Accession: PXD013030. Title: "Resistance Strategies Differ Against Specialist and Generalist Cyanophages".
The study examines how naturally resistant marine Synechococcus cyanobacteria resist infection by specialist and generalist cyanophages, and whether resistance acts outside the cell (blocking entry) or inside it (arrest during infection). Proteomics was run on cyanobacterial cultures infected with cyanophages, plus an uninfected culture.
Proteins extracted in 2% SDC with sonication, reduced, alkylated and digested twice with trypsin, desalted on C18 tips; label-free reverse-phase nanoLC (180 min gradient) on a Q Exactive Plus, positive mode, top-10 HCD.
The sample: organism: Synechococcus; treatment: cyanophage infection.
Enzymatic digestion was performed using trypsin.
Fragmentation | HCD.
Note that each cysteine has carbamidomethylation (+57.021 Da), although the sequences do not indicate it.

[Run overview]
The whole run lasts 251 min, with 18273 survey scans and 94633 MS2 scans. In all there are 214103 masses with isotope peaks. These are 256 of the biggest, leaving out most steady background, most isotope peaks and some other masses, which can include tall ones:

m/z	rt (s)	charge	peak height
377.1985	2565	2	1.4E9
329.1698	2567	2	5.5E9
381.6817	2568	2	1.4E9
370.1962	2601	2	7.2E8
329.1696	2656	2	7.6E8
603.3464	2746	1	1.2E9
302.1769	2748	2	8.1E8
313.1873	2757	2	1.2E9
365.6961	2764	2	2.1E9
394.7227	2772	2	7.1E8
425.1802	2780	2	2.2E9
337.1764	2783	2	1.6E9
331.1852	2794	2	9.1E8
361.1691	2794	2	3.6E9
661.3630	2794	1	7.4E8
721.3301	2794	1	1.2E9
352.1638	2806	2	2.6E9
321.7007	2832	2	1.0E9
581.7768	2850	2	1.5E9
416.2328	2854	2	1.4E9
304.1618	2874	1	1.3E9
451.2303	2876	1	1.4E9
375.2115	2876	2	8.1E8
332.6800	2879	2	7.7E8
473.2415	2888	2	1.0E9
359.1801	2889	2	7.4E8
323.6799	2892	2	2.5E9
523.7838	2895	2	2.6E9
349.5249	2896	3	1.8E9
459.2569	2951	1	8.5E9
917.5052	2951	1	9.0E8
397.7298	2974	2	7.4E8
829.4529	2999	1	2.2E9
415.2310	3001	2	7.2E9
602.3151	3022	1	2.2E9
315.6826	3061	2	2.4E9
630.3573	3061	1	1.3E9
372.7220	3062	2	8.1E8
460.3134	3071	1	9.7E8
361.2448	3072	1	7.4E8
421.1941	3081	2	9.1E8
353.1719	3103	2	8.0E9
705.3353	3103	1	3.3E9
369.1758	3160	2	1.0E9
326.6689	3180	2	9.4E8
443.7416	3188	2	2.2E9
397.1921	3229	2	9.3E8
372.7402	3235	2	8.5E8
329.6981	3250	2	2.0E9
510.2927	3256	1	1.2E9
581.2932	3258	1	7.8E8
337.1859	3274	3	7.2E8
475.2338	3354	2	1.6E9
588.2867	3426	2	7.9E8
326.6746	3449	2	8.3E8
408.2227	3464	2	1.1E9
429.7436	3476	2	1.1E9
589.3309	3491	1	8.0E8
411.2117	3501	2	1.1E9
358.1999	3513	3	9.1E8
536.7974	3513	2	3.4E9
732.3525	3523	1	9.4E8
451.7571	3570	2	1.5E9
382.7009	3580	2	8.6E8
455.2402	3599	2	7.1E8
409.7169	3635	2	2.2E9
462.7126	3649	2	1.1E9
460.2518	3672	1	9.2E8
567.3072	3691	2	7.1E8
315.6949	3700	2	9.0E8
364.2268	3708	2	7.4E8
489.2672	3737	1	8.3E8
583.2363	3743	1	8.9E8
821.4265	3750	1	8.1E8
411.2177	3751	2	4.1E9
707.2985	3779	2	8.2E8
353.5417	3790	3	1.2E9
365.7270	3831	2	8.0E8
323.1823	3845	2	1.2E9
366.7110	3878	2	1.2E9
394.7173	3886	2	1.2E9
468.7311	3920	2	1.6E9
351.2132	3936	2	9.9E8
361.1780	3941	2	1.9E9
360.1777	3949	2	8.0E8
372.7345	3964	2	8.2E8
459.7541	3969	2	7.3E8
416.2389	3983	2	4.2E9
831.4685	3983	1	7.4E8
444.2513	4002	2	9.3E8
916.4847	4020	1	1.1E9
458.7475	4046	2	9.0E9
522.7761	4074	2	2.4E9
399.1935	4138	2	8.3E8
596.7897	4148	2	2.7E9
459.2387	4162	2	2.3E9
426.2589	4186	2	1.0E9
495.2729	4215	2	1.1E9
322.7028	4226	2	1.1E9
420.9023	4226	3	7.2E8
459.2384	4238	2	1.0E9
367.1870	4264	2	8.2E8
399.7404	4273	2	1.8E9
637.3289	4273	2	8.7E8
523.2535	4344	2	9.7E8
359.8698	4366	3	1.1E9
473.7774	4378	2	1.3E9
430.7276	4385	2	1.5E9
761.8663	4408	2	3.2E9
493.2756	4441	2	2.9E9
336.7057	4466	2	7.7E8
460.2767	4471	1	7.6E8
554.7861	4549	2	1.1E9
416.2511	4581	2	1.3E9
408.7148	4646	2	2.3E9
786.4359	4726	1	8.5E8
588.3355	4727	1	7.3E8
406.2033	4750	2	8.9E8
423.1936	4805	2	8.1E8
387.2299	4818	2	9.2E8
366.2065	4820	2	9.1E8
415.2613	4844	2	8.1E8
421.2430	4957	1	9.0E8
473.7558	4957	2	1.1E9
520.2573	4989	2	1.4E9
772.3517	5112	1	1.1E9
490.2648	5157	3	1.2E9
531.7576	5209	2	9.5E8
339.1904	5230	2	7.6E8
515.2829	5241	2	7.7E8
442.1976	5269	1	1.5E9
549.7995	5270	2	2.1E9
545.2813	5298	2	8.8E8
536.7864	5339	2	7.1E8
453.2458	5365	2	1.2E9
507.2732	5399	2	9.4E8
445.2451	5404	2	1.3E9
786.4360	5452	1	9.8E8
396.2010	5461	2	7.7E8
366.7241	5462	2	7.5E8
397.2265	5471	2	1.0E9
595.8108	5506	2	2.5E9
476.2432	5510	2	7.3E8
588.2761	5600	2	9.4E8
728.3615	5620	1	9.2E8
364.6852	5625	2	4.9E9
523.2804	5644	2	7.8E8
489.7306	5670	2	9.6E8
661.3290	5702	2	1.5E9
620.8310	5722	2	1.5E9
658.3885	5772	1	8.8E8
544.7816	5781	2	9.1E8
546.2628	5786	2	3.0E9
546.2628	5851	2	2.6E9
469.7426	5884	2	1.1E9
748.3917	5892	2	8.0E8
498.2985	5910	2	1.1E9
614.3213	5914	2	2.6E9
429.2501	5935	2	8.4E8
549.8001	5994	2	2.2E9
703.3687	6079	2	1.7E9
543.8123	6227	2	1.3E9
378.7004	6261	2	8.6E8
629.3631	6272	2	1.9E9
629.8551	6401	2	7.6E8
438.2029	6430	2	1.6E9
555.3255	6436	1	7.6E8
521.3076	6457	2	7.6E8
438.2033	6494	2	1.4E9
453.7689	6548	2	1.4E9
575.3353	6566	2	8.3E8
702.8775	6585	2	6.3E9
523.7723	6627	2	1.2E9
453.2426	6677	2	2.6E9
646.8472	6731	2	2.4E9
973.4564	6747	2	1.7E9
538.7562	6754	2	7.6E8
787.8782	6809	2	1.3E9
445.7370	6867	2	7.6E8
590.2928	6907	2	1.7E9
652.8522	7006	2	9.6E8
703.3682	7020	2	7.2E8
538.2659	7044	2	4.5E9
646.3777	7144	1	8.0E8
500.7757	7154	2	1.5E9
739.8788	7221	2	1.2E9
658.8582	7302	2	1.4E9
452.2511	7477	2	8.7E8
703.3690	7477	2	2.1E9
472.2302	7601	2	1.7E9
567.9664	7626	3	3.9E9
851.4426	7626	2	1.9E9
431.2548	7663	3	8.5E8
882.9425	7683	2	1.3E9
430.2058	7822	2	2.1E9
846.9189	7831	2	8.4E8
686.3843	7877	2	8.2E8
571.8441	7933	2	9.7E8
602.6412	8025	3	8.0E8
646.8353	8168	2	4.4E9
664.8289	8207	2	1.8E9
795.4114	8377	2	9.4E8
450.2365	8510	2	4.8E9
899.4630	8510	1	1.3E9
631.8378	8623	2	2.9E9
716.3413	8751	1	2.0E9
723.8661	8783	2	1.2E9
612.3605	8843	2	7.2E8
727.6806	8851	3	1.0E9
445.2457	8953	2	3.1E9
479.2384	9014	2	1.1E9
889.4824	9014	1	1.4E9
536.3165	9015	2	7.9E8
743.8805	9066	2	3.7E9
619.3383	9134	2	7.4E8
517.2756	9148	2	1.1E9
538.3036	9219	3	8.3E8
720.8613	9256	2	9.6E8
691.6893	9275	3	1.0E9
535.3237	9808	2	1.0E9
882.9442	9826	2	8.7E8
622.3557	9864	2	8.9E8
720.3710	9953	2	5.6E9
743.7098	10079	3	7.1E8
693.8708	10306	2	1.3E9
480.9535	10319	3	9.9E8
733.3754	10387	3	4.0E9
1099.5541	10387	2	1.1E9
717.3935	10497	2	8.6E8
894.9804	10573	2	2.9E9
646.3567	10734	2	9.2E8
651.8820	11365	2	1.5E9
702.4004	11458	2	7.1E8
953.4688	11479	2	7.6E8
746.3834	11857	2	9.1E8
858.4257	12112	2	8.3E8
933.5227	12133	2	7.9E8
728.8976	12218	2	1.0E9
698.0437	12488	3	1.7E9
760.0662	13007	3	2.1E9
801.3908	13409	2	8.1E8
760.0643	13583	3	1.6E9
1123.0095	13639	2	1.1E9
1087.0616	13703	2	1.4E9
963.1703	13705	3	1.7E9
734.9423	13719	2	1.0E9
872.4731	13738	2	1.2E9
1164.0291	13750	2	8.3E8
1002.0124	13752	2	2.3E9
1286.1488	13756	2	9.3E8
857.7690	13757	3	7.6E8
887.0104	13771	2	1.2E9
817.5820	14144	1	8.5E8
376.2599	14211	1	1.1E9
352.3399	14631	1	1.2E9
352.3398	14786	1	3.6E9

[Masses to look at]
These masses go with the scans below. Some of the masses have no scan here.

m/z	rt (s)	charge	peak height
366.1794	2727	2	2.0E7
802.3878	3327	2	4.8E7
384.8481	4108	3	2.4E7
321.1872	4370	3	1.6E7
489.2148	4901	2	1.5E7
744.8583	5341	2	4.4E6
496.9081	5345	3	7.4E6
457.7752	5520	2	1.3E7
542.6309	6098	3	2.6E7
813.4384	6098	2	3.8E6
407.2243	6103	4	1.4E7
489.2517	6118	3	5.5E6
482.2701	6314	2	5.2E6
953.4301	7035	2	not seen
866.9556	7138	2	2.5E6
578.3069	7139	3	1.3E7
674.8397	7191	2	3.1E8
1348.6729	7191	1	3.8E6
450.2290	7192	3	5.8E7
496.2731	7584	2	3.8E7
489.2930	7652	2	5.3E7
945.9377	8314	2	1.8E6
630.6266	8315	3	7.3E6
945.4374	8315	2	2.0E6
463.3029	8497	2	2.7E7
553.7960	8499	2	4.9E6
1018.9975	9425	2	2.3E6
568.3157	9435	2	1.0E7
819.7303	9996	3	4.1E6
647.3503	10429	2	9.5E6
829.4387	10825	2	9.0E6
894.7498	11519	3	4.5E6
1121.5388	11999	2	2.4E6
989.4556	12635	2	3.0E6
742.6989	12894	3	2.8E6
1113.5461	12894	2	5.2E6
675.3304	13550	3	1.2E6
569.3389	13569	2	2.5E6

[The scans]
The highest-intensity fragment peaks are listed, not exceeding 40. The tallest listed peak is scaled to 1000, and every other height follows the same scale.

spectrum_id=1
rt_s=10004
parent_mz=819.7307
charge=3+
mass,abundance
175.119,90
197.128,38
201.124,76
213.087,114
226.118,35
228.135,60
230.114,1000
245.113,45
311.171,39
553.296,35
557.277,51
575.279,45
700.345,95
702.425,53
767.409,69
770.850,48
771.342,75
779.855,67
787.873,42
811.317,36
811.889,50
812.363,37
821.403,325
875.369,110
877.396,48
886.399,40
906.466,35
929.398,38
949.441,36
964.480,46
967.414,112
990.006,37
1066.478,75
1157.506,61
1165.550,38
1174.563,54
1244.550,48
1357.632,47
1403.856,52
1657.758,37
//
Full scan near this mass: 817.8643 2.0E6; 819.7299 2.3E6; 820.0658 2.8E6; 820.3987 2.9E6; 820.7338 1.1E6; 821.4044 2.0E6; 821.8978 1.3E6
Peak identities:
230.114: y2 +PN
875.369: b8
1157.506: b11 +PNA
1244.550: b12 +S
1357.632: b13 +L
779.855: b15²⁺ +NS
1657.758: b16 +V
886.399: b18²⁺ +GG
213.087: y2-NH3
770.850: b15-H2O²⁺
771.342: b15-NH3²⁺
877.396: b18-H2O²⁺
201.124: internal SL
228.135: internal LN
Top hit: AAEYMTHAPNASLNSVGGIITEPN (uncertain, 45%) or AAEYMTHAPNASINSVGGIITEPN (uncertain, 45%)

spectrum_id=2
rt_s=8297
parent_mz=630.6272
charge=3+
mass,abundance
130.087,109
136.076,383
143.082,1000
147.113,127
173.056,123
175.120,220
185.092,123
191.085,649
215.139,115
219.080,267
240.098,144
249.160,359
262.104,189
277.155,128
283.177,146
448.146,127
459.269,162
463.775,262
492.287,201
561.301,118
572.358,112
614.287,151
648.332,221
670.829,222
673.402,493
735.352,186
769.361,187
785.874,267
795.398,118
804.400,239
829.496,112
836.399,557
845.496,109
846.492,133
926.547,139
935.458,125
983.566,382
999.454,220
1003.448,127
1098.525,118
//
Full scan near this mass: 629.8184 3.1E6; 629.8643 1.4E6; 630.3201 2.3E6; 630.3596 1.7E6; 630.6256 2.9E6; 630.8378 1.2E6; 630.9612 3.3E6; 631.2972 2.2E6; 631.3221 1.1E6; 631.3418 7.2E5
Peak identities:
147.113: y1 +K
769.361: y6
999.454: y8 +TE
1098.525: y9 +V
614.287: y10²⁺ +E
670.829: y11²⁺ +L
735.352: y12²⁺ +E
785.874: y13²⁺ +T
836.399: y14²⁺ +T
219.080: b2 +SM
130.087: y1-NH3
935.458: y8-CH4SO
804.400: y14-CH4SO²⁺
191.085: a2
Top hit: SMTTELEVTEGM(+15.99)RFDK (secure, 99%)

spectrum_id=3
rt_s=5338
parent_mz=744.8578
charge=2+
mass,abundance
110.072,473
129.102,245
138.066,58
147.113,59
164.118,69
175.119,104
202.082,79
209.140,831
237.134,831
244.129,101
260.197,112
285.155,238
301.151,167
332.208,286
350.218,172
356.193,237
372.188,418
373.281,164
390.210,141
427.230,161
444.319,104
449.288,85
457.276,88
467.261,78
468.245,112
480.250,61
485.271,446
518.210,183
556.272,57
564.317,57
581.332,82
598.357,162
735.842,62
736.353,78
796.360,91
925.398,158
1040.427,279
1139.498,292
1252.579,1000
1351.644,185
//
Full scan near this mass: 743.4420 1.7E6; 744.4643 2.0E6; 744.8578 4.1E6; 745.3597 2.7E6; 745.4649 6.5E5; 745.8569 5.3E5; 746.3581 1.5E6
Peak identities:
175.119: y1 +R
390.210: y3 +TN
796.360: y6 +YQD
925.398: y7 +E
1040.427: y8 +D
1139.498: y9 +V
1252.579: y10 +L
1351.644: y11 +V
237.134: b2 +HV
350.218: b3 +L
449.288: b4 +V
564.317: b5 +D
332.208: b3-H2O
209.140: a2
110.072: immonium H
Top hit: HVLVDEYQDTNR (secure, 99%)

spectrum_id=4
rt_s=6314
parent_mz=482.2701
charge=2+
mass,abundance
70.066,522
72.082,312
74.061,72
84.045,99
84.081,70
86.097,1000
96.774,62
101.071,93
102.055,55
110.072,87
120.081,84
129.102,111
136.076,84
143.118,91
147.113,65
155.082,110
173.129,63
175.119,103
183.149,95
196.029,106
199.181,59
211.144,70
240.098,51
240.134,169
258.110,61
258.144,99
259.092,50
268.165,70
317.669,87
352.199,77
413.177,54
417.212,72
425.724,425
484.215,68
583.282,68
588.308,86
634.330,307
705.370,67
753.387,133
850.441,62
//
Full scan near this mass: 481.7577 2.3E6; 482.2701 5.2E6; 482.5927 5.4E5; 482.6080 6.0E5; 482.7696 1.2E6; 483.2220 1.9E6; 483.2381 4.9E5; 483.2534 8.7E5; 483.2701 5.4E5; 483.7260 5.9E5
Peak identities:
413.177: y3 +HQE
484.215: y4 +A
583.282: y5 +V
753.387: y7 +GL
850.441: y8 +P
425.724: y8²⁺
211.144: b2 +LP
268.165: b3 +G
258.110: y2-H2O
259.092: y2-NH3
417.212: y8-NH3²⁺
183.149: a2
155.082: internal PG
70.066: immonium P
72.082: immonium V
84.045: immonium E-H2O
86.097: immonium L/I
101.071: immonium Q
102.055: immonium E
110.072: immonium H
Top hit: LPGLVAHQE (secure, 99%)

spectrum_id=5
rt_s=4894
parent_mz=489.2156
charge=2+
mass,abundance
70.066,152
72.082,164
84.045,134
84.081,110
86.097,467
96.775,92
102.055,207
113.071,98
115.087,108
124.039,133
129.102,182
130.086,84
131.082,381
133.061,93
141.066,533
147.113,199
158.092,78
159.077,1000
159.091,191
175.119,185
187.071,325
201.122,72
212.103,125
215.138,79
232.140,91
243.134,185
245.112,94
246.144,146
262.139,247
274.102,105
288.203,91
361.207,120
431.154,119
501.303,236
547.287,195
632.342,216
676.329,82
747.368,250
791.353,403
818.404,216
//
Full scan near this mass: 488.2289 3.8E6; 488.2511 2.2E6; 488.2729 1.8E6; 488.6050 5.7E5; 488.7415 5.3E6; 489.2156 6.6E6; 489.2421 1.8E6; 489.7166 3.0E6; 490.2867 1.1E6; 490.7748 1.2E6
Peak identities:
147.113: y1 +K
262.139: y2 +D
361.207: y3 +V
547.287: y4 +W
676.329: y5 +E
791.353: y6 +D
187.071: b2 +GE
129.102: y1-H2O
130.086: y1-NH3
245.112: y2-NH3
159.077: a2
274.102: a3
431.154: internal DEW
72.082: immonium V
84.045: immonium E-H2O
84.081: immonium K-NH3
102.055: immonium E
159.091: immonium W
Top hit: GEDEWVDK (secure, 99%)

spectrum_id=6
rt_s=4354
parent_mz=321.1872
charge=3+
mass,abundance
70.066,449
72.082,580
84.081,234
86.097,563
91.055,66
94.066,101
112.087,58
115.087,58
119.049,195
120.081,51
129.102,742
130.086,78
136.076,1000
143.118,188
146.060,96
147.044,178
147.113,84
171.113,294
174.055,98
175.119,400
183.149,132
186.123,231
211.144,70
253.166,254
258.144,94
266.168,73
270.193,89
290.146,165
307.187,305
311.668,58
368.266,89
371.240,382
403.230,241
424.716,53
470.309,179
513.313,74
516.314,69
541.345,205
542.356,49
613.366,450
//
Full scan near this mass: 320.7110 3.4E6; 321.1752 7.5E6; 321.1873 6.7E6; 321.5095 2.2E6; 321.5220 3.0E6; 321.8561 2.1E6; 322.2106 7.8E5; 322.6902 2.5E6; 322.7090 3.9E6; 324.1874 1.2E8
Peak identities:
175.119: y1 +R
290.146: y2 +D
403.230: y3 +I
516.314: y4 +I
613.366: y5 +P
307.187: y5²⁺
183.149: internal PI-CO
186.123: internal GK
211.144: internal PI
70.066: immonium P
84.081: immonium K-NH3
86.097: immonium L/I
112.087: immonium R-NH3
136.076: immonium Y
Top hit: YGKPIIDR (outside chance, 35%) or YGKPLLDR (outside chance, 30%) or YGKPILDR (outside chance, 30%)

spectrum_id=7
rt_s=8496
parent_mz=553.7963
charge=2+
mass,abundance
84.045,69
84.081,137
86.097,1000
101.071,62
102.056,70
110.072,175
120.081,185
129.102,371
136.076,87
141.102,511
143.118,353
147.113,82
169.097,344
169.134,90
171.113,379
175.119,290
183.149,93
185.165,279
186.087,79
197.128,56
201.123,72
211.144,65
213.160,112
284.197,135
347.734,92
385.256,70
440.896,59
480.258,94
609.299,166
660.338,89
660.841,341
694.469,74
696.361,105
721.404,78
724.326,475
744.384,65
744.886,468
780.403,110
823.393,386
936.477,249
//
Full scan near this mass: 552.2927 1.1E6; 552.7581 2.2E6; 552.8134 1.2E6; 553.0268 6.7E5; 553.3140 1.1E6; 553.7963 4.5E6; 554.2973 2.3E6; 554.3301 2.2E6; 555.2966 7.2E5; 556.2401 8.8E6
Peak identities:
175.119: y1 +R
480.258: y4 +FTG
609.299: y5 +E
724.326: y6 +D
823.393: y7 +V
936.477: y8 +I
171.113: b2 +AV
284.197: b3 +I
143.118: a2
185.165: internal VI-CO
213.160: internal VI
84.045: immonium E-H2O
86.097: immonium L/I
102.056: immonium E
120.081: immonium F
Top hit: AVIVDEFTGR (secure, 99%)

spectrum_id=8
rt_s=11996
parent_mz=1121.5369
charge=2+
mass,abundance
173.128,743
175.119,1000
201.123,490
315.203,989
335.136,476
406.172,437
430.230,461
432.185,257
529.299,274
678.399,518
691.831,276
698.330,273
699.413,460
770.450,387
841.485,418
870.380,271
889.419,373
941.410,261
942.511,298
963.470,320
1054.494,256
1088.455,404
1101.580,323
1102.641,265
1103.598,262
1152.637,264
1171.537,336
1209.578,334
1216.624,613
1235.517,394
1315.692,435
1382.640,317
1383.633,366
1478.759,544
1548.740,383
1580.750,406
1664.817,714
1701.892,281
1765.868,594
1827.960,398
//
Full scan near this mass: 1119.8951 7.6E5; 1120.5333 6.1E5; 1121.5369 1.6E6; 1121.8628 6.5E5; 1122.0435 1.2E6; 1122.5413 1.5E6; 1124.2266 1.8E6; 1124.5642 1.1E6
Peak identities:
315.203: y3 +PAK
430.230: y4 +D
529.299: y5 +V
841.485: y9
1216.624: y12 +DM(+15.99)L
1315.692: y13 +V
1478.759: y14 +Y
1664.817: y16 +GE
1765.868: y17 +T
335.136: b3 +GYN
406.172: b4 +A
201.123: y2-NH3
Top hit: GYNAATGEYVDM(+15.99)LAAGIVDPAK (secure, 99%)

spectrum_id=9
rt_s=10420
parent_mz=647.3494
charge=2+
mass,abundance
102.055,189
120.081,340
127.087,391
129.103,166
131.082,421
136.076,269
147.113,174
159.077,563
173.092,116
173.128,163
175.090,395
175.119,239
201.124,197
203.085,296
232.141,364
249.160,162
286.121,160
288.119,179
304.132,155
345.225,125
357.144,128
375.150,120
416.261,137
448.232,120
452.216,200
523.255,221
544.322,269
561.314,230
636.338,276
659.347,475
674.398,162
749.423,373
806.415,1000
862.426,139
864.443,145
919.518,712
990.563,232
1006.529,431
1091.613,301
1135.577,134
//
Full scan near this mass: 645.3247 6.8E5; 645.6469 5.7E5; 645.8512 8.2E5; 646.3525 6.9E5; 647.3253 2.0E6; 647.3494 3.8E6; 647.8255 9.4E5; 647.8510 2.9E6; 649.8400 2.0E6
Peak identities:
147.113: y1 +K
452.216: y4 +SSM
523.255: y5 +A
636.338: y6 +L
749.423: y7 +L
990.563: y10 +AGL
1091.613: y11 +T
203.085: b2 +AM
304.132: b3 +T
129.103: y1-H2O
286.121: b3-H2O
175.090: a2
Top hit: AMTAGLLLASSMK (secure, 99%)

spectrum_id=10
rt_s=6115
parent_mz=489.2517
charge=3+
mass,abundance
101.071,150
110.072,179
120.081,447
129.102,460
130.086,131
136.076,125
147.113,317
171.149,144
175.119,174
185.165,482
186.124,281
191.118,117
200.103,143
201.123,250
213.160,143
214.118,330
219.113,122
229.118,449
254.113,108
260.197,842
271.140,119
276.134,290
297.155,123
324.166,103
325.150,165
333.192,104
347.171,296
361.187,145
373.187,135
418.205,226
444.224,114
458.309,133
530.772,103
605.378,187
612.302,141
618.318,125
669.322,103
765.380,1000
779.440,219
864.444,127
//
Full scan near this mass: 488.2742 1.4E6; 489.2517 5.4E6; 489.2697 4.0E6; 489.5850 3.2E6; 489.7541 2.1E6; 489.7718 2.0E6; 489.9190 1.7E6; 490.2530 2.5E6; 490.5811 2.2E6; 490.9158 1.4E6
Peak identities:
175.119: y1 +R
458.309: y4 +IIG
605.378: y5 +F
530.772: y9²⁺
612.302: y10²⁺ +Y
669.322: y11²⁺ +N
110.072: immonium H
120.081: immonium F
136.076: immonium Y
Top hit: KNYGCTHFIIGR (secure, 99%)

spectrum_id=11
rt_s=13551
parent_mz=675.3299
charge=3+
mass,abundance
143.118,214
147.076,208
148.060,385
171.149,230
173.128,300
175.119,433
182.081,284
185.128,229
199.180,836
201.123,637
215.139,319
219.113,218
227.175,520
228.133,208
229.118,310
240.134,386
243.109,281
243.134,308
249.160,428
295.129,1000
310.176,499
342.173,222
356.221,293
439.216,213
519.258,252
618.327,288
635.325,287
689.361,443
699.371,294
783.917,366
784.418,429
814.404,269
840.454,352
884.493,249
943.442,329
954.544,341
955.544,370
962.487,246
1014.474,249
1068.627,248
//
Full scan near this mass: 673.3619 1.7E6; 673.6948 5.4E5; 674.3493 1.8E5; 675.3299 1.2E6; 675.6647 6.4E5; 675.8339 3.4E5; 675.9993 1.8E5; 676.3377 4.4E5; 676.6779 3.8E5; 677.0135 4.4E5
Peak identities:
182.081: y1 +Y
310.176: y2 +K
439.216: y3 +E
699.371: y5 +FL
814.404: y6 +D
943.442: y7 +E
1014.474: y8 +A
519.258: b4
618.327: b5 +V
689.361: b6 +A
147.076: y2-NH3²⁺
249.160: a2
Top hit: YINQVAFSSAEDFLEKY (favoured, 65%) or YINQVAFSSAEDFIEKY (outside chance, 35%)

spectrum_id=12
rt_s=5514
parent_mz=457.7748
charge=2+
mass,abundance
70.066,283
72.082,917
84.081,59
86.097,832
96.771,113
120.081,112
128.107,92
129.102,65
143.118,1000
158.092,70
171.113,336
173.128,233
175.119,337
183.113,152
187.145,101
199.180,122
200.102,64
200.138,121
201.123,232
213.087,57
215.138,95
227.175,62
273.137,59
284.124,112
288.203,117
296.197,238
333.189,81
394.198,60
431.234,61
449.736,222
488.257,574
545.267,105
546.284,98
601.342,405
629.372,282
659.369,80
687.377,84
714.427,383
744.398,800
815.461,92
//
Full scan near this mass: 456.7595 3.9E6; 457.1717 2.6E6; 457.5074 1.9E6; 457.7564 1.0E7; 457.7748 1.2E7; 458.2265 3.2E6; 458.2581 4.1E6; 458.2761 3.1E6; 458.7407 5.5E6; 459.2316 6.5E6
Peak identities:
175.119: y1 +R
431.234: y4 +QGA
488.257: y5 +G
601.342: y6 +L
714.427: y7 +L
815.461: y8 +T
201.123: b2 +VT
158.092: y1-NH3
183.113: b2-H2O
296.197: b3-H2O
173.128: a2
143.118: internal LG-CO
171.113: internal LG
187.145: internal TL-CO
199.180: internal LL-CO
215.138: internal TL
227.175: internal LL
72.082: immonium V
86.097: immonium L/I
Top hit: VTLLGQGAR (secure, 99%)

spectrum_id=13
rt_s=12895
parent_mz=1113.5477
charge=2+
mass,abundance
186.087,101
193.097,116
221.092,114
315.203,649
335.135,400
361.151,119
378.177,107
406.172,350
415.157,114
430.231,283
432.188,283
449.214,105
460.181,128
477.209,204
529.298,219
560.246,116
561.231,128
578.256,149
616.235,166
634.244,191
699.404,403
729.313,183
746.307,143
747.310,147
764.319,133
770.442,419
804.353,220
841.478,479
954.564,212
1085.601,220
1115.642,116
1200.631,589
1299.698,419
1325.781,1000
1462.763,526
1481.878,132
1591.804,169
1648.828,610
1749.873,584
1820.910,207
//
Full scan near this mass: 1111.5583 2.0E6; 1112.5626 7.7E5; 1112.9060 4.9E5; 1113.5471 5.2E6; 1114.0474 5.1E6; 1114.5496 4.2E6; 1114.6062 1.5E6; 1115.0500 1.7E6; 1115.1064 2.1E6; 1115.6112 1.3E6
Compared with scan 8, this peptide measures about 15.98 Da lighter. Shared peaks include scan 8's b3, b4, y3, y4, y5 and y9. Moved by the same mass: that scan's y12 to 1200.631, y13 to 1299.698, y14 to 1462.763, y16 to 1648.828, y17 to 1749.873.
Peak identities:
315.203: y3 +PAK
430.231: y4 +D
529.298: y5 +V
699.404: y7 +GI
770.442: y8 +A
841.478: y9 +A
954.564: y10 +L
1085.601: y11 +M
1200.631: y12 +D
1299.698: y13 +V
1462.763: y14 +Y
1591.804: y15 +E
1648.828: y16 +G
1749.873: y17 +T
1820.910: y18 +A
221.092: b2 +GY
335.135: b3 +N
406.172: b4 +A
477.209: b5 +A
578.256: b6 +T
764.319: b8 +GE
460.181: b5-NH3
560.246: b6-H2O
561.231: b6-NH3
746.307: b8-H2O
193.097: a2
378.177: a4
449.214: a5
186.087: internal NA
Top hit: GYNAATGEYVDMLAAGIVDPAK (secure, 99%)

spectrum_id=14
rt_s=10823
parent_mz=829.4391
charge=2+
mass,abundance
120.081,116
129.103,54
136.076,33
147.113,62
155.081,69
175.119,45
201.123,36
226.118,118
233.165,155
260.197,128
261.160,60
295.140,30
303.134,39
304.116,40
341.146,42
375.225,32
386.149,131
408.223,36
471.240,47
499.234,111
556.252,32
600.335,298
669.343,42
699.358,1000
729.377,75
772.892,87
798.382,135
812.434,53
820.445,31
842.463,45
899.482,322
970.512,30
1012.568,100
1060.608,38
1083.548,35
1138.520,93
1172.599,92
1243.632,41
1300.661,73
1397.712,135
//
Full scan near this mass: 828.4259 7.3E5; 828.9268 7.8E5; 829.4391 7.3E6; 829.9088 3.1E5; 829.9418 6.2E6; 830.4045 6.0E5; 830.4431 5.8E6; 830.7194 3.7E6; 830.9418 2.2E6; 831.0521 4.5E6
Peak identities:
147.113: y1 +K
260.197: y2 +L
375.225: y3 +D
600.335: y5 +PQ
729.377: y6 +E
842.463: y7 +L
899.482: y8 +G
1012.568: y9 +I
1172.599: y10 +C
1243.632: y11 +A
1300.661: y12 +G
1397.712: y13 +P
699.358: y13²⁺
772.892: y14²⁺ +F
261.160: b2 +IF
129.103: y1-H2O
233.165: a2
155.081: internal PG
226.118: internal PQ
341.146: internal PQD
386.149: internal PGAC
499.234: internal PGACI
556.252: internal PGACIG
120.081: immonium F
Top hit: IFPGACIGLEPQDLK (secure, 99%)

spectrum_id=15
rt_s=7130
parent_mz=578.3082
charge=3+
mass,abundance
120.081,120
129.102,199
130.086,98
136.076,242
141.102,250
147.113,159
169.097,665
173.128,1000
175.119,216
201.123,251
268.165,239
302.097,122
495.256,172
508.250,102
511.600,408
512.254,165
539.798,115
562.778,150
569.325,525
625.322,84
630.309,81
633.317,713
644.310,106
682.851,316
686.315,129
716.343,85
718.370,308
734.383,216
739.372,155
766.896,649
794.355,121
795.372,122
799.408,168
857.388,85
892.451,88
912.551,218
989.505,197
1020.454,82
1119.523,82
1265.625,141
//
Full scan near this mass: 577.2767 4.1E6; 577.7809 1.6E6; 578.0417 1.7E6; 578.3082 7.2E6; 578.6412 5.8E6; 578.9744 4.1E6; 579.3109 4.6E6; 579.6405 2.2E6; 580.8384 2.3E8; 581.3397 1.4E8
Peak identities:
147.113: y1 +K
734.383: y6
1265.625: y10
633.317: y10²⁺
682.851: y11²⁺ +V
718.370: y12²⁺ +A
766.896: y13²⁺ +P
511.600: y13³⁺
201.123: b2 +TV
129.102: y1-H2O
130.086: y1-NH3
173.128: a2
141.102: internal PA-CO
169.097: internal PA
268.165: internal VPA
136.076: immonium Y
Top hit: TVPAVPYRDPNNYVK (probable, 90%)

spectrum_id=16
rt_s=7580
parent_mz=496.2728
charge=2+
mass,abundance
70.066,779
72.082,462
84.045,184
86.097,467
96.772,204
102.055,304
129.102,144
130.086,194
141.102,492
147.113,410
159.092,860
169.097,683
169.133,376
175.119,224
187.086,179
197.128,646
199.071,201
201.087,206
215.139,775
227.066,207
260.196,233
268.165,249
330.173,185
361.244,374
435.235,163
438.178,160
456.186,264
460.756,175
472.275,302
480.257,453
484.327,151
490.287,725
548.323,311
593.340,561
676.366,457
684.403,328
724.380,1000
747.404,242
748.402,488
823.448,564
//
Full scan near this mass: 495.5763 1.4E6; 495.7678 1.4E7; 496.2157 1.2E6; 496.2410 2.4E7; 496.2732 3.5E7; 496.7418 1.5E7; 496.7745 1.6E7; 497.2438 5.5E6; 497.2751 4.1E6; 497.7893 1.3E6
Peak identities:
175.119: y1 +R
480.257: y4 +AAY
593.340: y5 +L
724.380: y6 +M
823.448: y7 +V
460.756: y8²⁺ +P
169.097: b2 +AP
268.165: b3 +V
141.102: a2
70.066: immonium P
72.082: immonium V
86.097: immonium L/I
Top hit: APVMLAAYR (secure, 99%)

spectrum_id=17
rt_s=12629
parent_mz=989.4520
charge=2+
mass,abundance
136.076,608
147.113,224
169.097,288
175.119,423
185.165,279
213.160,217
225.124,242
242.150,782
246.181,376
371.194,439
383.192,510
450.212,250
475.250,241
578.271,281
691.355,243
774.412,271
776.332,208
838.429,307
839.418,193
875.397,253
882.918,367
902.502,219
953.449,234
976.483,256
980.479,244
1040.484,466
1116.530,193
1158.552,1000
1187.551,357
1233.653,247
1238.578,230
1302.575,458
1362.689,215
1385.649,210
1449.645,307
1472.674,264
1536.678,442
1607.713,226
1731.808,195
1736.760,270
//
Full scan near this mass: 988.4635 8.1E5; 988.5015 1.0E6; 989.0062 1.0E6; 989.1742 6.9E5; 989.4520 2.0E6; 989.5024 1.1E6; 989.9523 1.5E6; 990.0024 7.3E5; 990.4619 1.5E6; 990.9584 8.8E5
Peak identities: no assignments
Top hit: unknown

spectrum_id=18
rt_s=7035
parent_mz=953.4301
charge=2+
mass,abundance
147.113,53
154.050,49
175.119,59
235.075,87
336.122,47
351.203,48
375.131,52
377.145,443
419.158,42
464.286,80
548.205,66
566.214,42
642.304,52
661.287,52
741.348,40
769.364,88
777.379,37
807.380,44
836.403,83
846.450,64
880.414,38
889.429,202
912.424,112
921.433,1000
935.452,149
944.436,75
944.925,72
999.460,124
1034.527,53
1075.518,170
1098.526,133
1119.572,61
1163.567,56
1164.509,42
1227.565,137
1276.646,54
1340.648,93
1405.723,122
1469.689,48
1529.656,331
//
Against scan 2, the neutral mass is about 15.99 Da heavier. Shared peaks include that scan's y1, y6, y8, y9 and y14²⁺.
Peak identities:
147.113: y1 +K
769.364: y6
999.460: y8 +TE
1098.526: y9 +V
1227.565: y10 +E
1340.648: y11 +L
1469.689: y12 +E
836.403: y14²⁺ +TT
235.075: b2 +SM(+15.99)
336.122: b3 +T
566.214: b5 +TE
935.452: y8-CH4SO
1034.527: y9-CH4SO
1163.567: y10-CH4SO
1276.646: y11-CH4SO
419.158: b4-H2O
548.205: b5-H2O
661.287: b6-H2O
921.433: precursor-CH4SO²⁺
944.436: precursor-H2O²⁺
944.925: precursor-NH3²⁺
Top hit: SM(+15.99)TTELEVTEGM(+15.99)RFDK (secure, 99%)

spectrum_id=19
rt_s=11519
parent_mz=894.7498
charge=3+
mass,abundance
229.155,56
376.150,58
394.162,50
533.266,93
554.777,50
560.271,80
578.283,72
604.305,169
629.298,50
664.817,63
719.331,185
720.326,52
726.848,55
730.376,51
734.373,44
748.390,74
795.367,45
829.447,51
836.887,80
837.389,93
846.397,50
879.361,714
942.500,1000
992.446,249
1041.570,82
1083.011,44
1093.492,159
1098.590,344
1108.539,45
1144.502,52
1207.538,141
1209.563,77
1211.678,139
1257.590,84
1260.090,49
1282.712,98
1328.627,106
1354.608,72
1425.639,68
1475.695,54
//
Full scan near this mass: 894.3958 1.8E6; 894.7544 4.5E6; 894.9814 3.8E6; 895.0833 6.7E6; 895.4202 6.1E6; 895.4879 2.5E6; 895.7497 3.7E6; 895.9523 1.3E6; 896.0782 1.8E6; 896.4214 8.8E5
Peak identities: no assignments
Top hit: no peptide assigned

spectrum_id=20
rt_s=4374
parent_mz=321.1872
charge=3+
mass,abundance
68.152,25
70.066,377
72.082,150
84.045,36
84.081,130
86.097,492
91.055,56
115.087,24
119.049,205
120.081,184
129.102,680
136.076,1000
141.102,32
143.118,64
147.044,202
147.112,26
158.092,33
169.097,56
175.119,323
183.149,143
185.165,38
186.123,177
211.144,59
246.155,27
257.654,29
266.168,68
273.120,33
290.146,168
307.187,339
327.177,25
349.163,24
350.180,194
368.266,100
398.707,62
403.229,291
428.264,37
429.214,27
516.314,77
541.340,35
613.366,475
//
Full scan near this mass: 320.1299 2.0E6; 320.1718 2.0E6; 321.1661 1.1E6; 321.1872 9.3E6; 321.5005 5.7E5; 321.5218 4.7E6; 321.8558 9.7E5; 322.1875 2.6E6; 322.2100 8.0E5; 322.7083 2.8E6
Peak identities:
175.119: y1 +R
290.146: y2 +D
403.229: y3 +I
516.314: y4 +I
613.366: y5 +P
307.187: y5²⁺
158.092: y1-NH3
273.120: y2-NH3
429.214: b4-NH3
183.149: internal PI-CO
186.123: internal GK
211.144: internal PI
70.066: immonium P
84.081: immonium K-NH3
86.097: immonium L/I
136.076: immonium Y
Top hit: YGKPIIDR (outside chance, 35%) or YGKPLLDR (outside chance, 30%) or YGKPILDR (outside chance, 30%)

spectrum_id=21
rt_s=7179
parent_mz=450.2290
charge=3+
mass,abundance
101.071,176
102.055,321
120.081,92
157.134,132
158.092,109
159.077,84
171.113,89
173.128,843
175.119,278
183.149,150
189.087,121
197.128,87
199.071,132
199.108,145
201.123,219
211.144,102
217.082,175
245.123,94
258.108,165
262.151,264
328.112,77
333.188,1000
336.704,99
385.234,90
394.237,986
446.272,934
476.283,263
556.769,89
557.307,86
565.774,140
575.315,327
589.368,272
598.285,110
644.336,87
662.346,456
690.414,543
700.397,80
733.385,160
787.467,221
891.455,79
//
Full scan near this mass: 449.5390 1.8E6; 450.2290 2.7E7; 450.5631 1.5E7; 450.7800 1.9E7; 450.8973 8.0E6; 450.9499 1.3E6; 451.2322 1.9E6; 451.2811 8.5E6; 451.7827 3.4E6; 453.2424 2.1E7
Peak identities:
175.119: y1 +R
262.151: y2 +S
333.188: y3 +A
446.272: y4 +L
575.315: y5 +E
662.346: y6 +S
733.385: y7 +A
891.455: y9 +SA
201.123: b2 +SL
158.092: y1-NH3
245.123: y2-NH3
557.307: y5-H2O
644.336: y6-H2O
565.774: y11-H2O²⁺
598.285: b6-H2O
173.128: a2
159.077: internal SA
189.087: internal ES-CO
199.071: internal ES-H2O
217.082: internal ES
258.108: internal QE
101.071: immonium Q
102.055: immonium E
Top hit: SLQESAASELASR (secure, 99%)

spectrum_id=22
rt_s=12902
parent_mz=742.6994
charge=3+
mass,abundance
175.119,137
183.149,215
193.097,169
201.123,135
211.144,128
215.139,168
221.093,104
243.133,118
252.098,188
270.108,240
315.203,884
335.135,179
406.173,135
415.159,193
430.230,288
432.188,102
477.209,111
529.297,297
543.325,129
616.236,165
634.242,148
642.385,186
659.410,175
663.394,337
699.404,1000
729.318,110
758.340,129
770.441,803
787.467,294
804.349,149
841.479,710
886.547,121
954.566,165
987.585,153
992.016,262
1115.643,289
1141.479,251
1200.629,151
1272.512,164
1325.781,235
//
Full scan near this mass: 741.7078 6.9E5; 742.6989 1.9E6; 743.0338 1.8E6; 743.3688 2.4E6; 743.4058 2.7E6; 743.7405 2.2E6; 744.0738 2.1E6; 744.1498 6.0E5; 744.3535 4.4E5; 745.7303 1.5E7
The same neutral mass as scan 13, in a different charge state and at about the same time. The peaks in common include scan 13's y3, y4, y5, y7, y8, y9, y10 and y12.
Peak identities:
315.203: y3 +PAK
430.230: y4 +D
529.297: y5 +V
642.385: y6 +I
699.404: y7 +G
770.441: y8 +A
841.479: y9 +A
954.566: y10 +L
1200.629: y12 +DM
221.093: b2 +GY
335.135: b3 +N
406.173: b4 +A
477.209: b5 +A
1141.479: b11
1272.512: b12 +M
201.123: y2-NH3
193.097: a2
Top hit: GYNAATGEYVDMLAAGIVDPAK (secure, 99%)

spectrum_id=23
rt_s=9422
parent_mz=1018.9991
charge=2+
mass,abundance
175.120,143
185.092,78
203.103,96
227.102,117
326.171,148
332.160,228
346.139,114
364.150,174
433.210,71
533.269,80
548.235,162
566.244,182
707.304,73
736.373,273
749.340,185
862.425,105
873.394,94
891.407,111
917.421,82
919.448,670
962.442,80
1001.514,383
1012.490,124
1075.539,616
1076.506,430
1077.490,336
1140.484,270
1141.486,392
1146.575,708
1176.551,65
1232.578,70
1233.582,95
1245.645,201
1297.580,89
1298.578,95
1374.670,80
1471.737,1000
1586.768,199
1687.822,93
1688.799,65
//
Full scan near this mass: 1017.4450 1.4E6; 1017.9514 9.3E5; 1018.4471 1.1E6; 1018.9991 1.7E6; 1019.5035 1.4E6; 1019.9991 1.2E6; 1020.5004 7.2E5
Peak identities:
1075.539: y10
1146.575: y11 +A
1245.645: y12 +V
1471.737: y14 +PE
736.373: y14²⁺
1586.768: y15 +D
1687.822: y16 +T
203.103: b2 +TT
566.244: b5 +FTD
891.407: b8 +PEV
962.442: b9 +A
185.092: b2-H2O
332.160: b3-H2O
433.210: b4-H2O
548.235: b5-H2O
873.394: b8-H2O
227.102: internal PE
326.171: internal PEV
346.139: internal FTD-H2O
364.150: internal FTD
Top hit: TTFTDPEVARVGLNETDAT (secure, 98%)

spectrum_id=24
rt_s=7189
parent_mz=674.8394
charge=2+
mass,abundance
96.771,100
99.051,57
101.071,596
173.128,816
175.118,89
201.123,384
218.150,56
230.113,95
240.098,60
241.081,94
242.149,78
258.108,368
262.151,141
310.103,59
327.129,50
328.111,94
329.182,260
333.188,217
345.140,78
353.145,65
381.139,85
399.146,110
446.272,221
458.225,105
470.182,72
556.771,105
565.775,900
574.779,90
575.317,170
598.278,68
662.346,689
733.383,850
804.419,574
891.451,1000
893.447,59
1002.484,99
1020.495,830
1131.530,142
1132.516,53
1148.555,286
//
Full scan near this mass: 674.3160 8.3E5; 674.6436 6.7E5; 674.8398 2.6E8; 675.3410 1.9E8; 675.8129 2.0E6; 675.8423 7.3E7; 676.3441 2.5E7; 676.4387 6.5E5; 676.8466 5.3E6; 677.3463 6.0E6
Same neutral mass as scan 21, in a different charge state and at about the same time. Recurring here: that scan's y1, y2, y3, y4, y5, y6, y7 and y9.
Peak identities:
175.118: y1 +R
262.151: y2 +S
333.188: y3 +A
446.272: y4 +L
575.317: y5 +E
662.346: y6 +S
733.383: y7 +A
804.419: y8 +A
891.451: y9 +S
1020.495: y10 +E
1148.555: y11 +Q
574.779: y11²⁺
201.123: b2 +SL
329.182: b3 +Q
458.225: b4 +E
1002.484: y10-H2O
1131.530: y11-NH3
565.775: y11-H2O²⁺
598.278: b6-H2O
173.128: a2
230.113: internal SAA
240.098: internal QE-H2O
242.149: internal LQ
258.108: internal QE
327.129: internal QES-H2O
345.140: internal QES
101.071: immonium Q
Top hit: SLQESAASELASR (secure, 99%)

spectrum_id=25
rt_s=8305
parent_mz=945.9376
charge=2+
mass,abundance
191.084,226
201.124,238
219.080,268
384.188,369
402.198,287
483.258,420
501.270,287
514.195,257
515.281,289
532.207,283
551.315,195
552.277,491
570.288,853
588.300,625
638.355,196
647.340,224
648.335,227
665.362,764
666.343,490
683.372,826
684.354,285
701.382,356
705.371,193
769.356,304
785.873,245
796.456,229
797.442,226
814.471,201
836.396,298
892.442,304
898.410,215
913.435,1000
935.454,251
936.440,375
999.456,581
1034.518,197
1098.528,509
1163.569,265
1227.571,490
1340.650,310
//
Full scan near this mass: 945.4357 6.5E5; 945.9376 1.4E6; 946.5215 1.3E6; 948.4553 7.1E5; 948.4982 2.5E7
Peak identities:
898.410: y7
999.456: y8 +T
1098.528: y9 +V
1227.571: y10 +E
1340.650: y11 +L
785.873: y13²⁺ +TE
836.396: y14²⁺ +T
219.080: b2 +SM
705.371: y6-CH4SO
935.454: y8-CH4SO
1163.569: y10-CH4SO
532.207: b5-H2O
191.084: a2
913.435: precursor-CH4SO²⁺
936.440: precursor-H2O²⁺
Top hit: SMTTELEVTEGM(+15.99)RFDK as its M+1 isotope (secure, 99%)

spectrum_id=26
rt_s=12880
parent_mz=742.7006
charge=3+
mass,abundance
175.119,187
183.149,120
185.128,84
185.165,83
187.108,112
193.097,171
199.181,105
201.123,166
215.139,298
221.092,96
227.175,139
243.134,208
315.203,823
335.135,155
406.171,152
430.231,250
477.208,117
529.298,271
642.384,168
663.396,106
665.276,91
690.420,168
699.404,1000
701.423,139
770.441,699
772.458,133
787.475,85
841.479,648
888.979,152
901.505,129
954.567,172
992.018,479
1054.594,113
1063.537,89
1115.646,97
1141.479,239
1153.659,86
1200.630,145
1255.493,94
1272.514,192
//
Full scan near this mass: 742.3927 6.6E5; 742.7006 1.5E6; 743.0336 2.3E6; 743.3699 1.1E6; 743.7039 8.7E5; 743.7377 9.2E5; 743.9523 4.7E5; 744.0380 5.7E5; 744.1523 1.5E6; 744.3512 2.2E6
The same neutral mass as scan 13, at another charge and at about the same time. The peaks in common include that scan's y3, y4, y5, y7, y8, y9, y10 and y12.
Peak identities:
315.203: y3 +PAK
430.231: y4 +D
529.298: y5 +V
642.384: y6 +I
699.404: y7 +G
770.441: y8 +A
841.479: y9 +A
954.567: y10 +L
1200.630: y12 +DM
221.092: b2 +GY
335.135: b3 +N
406.171: b4 +A
477.208: b5 +A
1141.479: b11
1272.514: b12 +M
201.123: y2-NH3
1255.493: b12-NH3
193.097: a2
185.128: internal LA
Top hit: GYNAATGEYVDMLAAGIVDPAK (secure, 99%)

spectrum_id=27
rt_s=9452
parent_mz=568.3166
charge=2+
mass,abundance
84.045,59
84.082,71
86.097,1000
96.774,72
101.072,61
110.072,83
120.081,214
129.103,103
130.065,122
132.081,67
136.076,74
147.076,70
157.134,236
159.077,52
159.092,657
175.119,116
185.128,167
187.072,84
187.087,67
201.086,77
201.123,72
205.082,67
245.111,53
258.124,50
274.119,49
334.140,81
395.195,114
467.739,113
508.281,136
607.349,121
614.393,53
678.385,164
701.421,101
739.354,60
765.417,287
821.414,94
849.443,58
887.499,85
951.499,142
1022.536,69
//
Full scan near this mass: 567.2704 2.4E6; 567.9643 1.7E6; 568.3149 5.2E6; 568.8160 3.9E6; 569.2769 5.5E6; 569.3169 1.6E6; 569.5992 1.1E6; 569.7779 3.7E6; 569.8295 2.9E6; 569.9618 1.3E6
Peak identities:
395.195: y3 +M(+15.99)TK
508.281: y4 +I
607.349: y5 +V
678.385: y6 +A
765.417: y7 +S
951.499: y8 +W
1022.536: y9 +A
185.128: b2 +IA
129.103: y1-H2O
701.421: y7-CH4SO
887.499: y8-CH4SO
467.739: y8-NH3²⁺
157.134: a2
159.077: internal SA
258.124: internal AW
274.119: internal WS
84.082: immonium K-NH3
86.097: immonium L/I
159.092: immonium W
Top hit: IAWSAVIM(+15.99)TK (secure, 99%)

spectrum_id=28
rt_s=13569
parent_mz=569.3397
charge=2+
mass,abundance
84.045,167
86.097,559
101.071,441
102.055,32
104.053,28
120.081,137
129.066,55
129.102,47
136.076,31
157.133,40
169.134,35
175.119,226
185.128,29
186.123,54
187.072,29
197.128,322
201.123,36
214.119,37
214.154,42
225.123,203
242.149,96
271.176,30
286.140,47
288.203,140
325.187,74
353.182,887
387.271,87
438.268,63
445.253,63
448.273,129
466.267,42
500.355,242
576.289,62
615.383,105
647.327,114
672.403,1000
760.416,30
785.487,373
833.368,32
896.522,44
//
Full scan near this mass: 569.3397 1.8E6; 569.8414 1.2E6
Peak identities:
175.119: y1 +R
288.203: y2 +L
387.271: y3 +V
500.355: y4 +L
615.383: y5 +D
672.403: y6 +G
785.487: y7 +I
225.123: b2 +(-17.03)-QI
353.182: b3 +Q
466.267: b4 +I
271.176: y2-NH3
896.522: y8-NH3
448.273: y8-H2O²⁺
84.045: a1
197.128: a2
325.187: a3
438.268: a4
214.154: internal IQ-CO
242.149: internal IQ
286.140: internal IGD
86.097: immonium L/I
101.071: immonium Q
Top hit: (-17.03)-QIQIGDLVLR (probable, 90%)

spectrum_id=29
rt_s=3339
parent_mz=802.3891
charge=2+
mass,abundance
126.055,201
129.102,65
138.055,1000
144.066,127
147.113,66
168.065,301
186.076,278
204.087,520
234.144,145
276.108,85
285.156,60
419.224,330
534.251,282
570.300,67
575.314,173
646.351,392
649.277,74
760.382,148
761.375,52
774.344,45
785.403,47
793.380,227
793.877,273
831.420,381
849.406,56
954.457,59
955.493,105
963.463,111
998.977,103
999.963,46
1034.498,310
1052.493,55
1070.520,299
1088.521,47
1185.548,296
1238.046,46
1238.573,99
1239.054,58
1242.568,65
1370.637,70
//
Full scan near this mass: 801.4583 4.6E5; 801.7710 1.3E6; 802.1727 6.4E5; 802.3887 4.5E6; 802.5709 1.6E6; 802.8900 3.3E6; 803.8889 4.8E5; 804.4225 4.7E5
Peak identities: no assignments
Top hit: none found

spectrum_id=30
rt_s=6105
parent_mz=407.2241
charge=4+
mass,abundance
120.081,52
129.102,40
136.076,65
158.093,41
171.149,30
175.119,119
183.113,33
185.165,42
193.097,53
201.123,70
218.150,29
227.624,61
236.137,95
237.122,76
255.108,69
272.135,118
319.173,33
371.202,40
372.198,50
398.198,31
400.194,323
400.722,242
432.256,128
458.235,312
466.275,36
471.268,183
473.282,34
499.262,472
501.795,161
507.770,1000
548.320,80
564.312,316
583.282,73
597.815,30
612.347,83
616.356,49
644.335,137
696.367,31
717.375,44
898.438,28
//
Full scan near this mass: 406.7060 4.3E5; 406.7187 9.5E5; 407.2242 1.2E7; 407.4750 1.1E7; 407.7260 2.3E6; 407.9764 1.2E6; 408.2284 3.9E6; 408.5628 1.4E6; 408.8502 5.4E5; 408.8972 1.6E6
Peak identities:
175.119: y1 +R
319.173: y3 +SG
432.256: y4 +L
644.335: y6 +PD
400.722: y7²⁺ +R
458.235: y8²⁺ +D
507.770: y9²⁺ +V
564.312: y10²⁺ +L
272.135: b2 +DR
400.194: b3 +Q
499.262: b4 +V
612.347: b5 +L
597.815: b10²⁺
158.093: y1-NH3
898.438: y8-NH3
255.108: b2-NH3
717.375: b13-H2O²⁺
372.198: a3
471.268: a4
183.113: internal LS-H2O
201.123: internal LS
371.202: internal VDR
Top hit: DRQVLVDRPDLSGR (secure, 99%)

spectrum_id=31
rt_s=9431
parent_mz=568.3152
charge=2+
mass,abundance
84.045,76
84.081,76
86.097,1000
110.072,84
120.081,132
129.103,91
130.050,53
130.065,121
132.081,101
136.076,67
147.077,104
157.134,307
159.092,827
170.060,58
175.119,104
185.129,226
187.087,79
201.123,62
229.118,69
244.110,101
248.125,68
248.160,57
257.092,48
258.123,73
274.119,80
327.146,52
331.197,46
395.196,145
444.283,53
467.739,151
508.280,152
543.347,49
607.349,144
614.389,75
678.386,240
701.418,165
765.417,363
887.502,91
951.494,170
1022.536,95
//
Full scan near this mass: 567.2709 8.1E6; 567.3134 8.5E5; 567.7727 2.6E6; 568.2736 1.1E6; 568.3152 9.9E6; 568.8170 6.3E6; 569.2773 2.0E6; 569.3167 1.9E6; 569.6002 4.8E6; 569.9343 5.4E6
The same precursor as scan 27 and at about the same time. Recurring here: scan 27's b2, y3, y4, y5, y6, y7, y8 and y9.
Peak identities:
248.160: y2 +TK
395.196: y3 +M(+15.99)
508.280: y4 +I
607.349: y5 +V
678.386: y6 +A
765.417: y7 +S
951.494: y8 +W
1022.536: y9 +A
185.129: b2 +IA
129.103: y1-H2O
331.197: y3-CH4SO
444.283: y4-CH4SO
543.347: y5-CH4SO
614.389: y6-CH4SO
701.418: y7-CH4SO
887.502: y8-CH4SO
467.739: y8-NH3²⁺
157.134: a2
258.123: internal AW
274.119: internal WS
84.081: immonium K-NH3
86.097: immonium L/I
159.092: immonium W
Top hit: IAWSAVIM(+15.99)TK (secure, 99%)

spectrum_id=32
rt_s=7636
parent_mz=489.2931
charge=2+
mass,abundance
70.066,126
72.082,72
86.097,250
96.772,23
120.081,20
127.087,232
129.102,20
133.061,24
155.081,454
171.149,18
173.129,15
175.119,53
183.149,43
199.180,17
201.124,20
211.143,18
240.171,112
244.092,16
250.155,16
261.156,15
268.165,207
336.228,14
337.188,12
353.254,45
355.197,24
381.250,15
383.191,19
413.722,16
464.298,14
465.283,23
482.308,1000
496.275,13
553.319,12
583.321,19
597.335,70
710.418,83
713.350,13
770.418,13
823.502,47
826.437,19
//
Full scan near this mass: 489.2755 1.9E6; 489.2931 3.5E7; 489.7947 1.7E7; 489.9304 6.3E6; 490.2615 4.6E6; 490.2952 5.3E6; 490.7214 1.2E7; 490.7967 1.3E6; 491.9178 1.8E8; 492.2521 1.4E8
Peak identities:
175.119: y1 +R
482.308: y4 +PPI
597.335: y5 +D
710.418: y6 +I
823.502: y7 +I
155.081: b2 +GP
268.165: b3 +I
381.250: b4 +I
496.275: b5 +D
464.298: y4-H2O
465.283: y4-NH3
250.155: b3-H2O
127.087: a2
240.171: a3
353.254: a4
183.149: internal PI-CO
211.143: internal PI
70.066: immonium P
86.097: immonium L/I
Top hit: GPIIDPPIR (secure, 99%)

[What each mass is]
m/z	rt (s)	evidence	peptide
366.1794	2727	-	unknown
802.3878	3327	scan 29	unknown
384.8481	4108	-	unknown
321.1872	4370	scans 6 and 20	YGKPIIDR (I or L uncertain)
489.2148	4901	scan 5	GEDEWVDK
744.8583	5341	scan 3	HVLVDEYQDTNR
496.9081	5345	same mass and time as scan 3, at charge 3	HVLVDEYQDTNR
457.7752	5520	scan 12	VTLLGQGAR
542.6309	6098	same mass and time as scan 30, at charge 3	DRQVLVDRPDLSGR
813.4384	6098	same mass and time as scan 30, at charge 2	DRQVLVDRPDLSGR
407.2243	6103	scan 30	DRQVLVDRPDLSGR
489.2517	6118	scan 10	KNYGCTHFIIGR
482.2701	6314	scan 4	LPGLVAHQE
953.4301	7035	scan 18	SM(+15.99)TTELEVTEGM(+15.99)RFDK
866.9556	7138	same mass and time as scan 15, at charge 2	TVPAVPYRDPNNYVK
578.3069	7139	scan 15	TVPAVPYRDPNNYVK
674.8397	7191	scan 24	SLQESAASELASR
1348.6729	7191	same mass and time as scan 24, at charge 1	SLQESAASELASR
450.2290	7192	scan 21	SLQESAASELASR
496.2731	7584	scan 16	APVMLAAYR
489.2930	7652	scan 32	GPIIDPPIR
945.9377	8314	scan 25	SMTTELEVTEGM(+15.99)RFDK as its M+1 isotope
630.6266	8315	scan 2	SMTTELEVTEGM(+15.99)RFDK
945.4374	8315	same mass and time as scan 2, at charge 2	SMTTELEVTEGM(+15.99)RFDK
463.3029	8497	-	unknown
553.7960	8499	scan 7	AVIVDEFTGR
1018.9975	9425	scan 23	TTFTDPEVARVGLNETDAT
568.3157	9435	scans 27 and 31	IAWSAVIM(+15.99)TK
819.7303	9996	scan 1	AAEYMTHAPNASLNSVGGIITEPN (I or L uncertain)
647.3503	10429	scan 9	AMTAGLLLASSMK
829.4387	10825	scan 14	IFPGACIGLEPQDLK
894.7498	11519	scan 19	unknown
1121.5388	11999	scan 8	GYNAATGEYVDM(+15.99)LAAGIVDPAK
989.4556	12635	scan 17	unknown
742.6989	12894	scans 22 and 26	GYNAATGEYVDMLAAGIVDPAK
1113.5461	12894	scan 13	GYNAATGEYVDMLAAGIVDPAK
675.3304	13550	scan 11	YINQVAFSSAEDFLEKY (I or L uncertain)
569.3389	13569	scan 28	(-17.03)-QIQIGDLVLR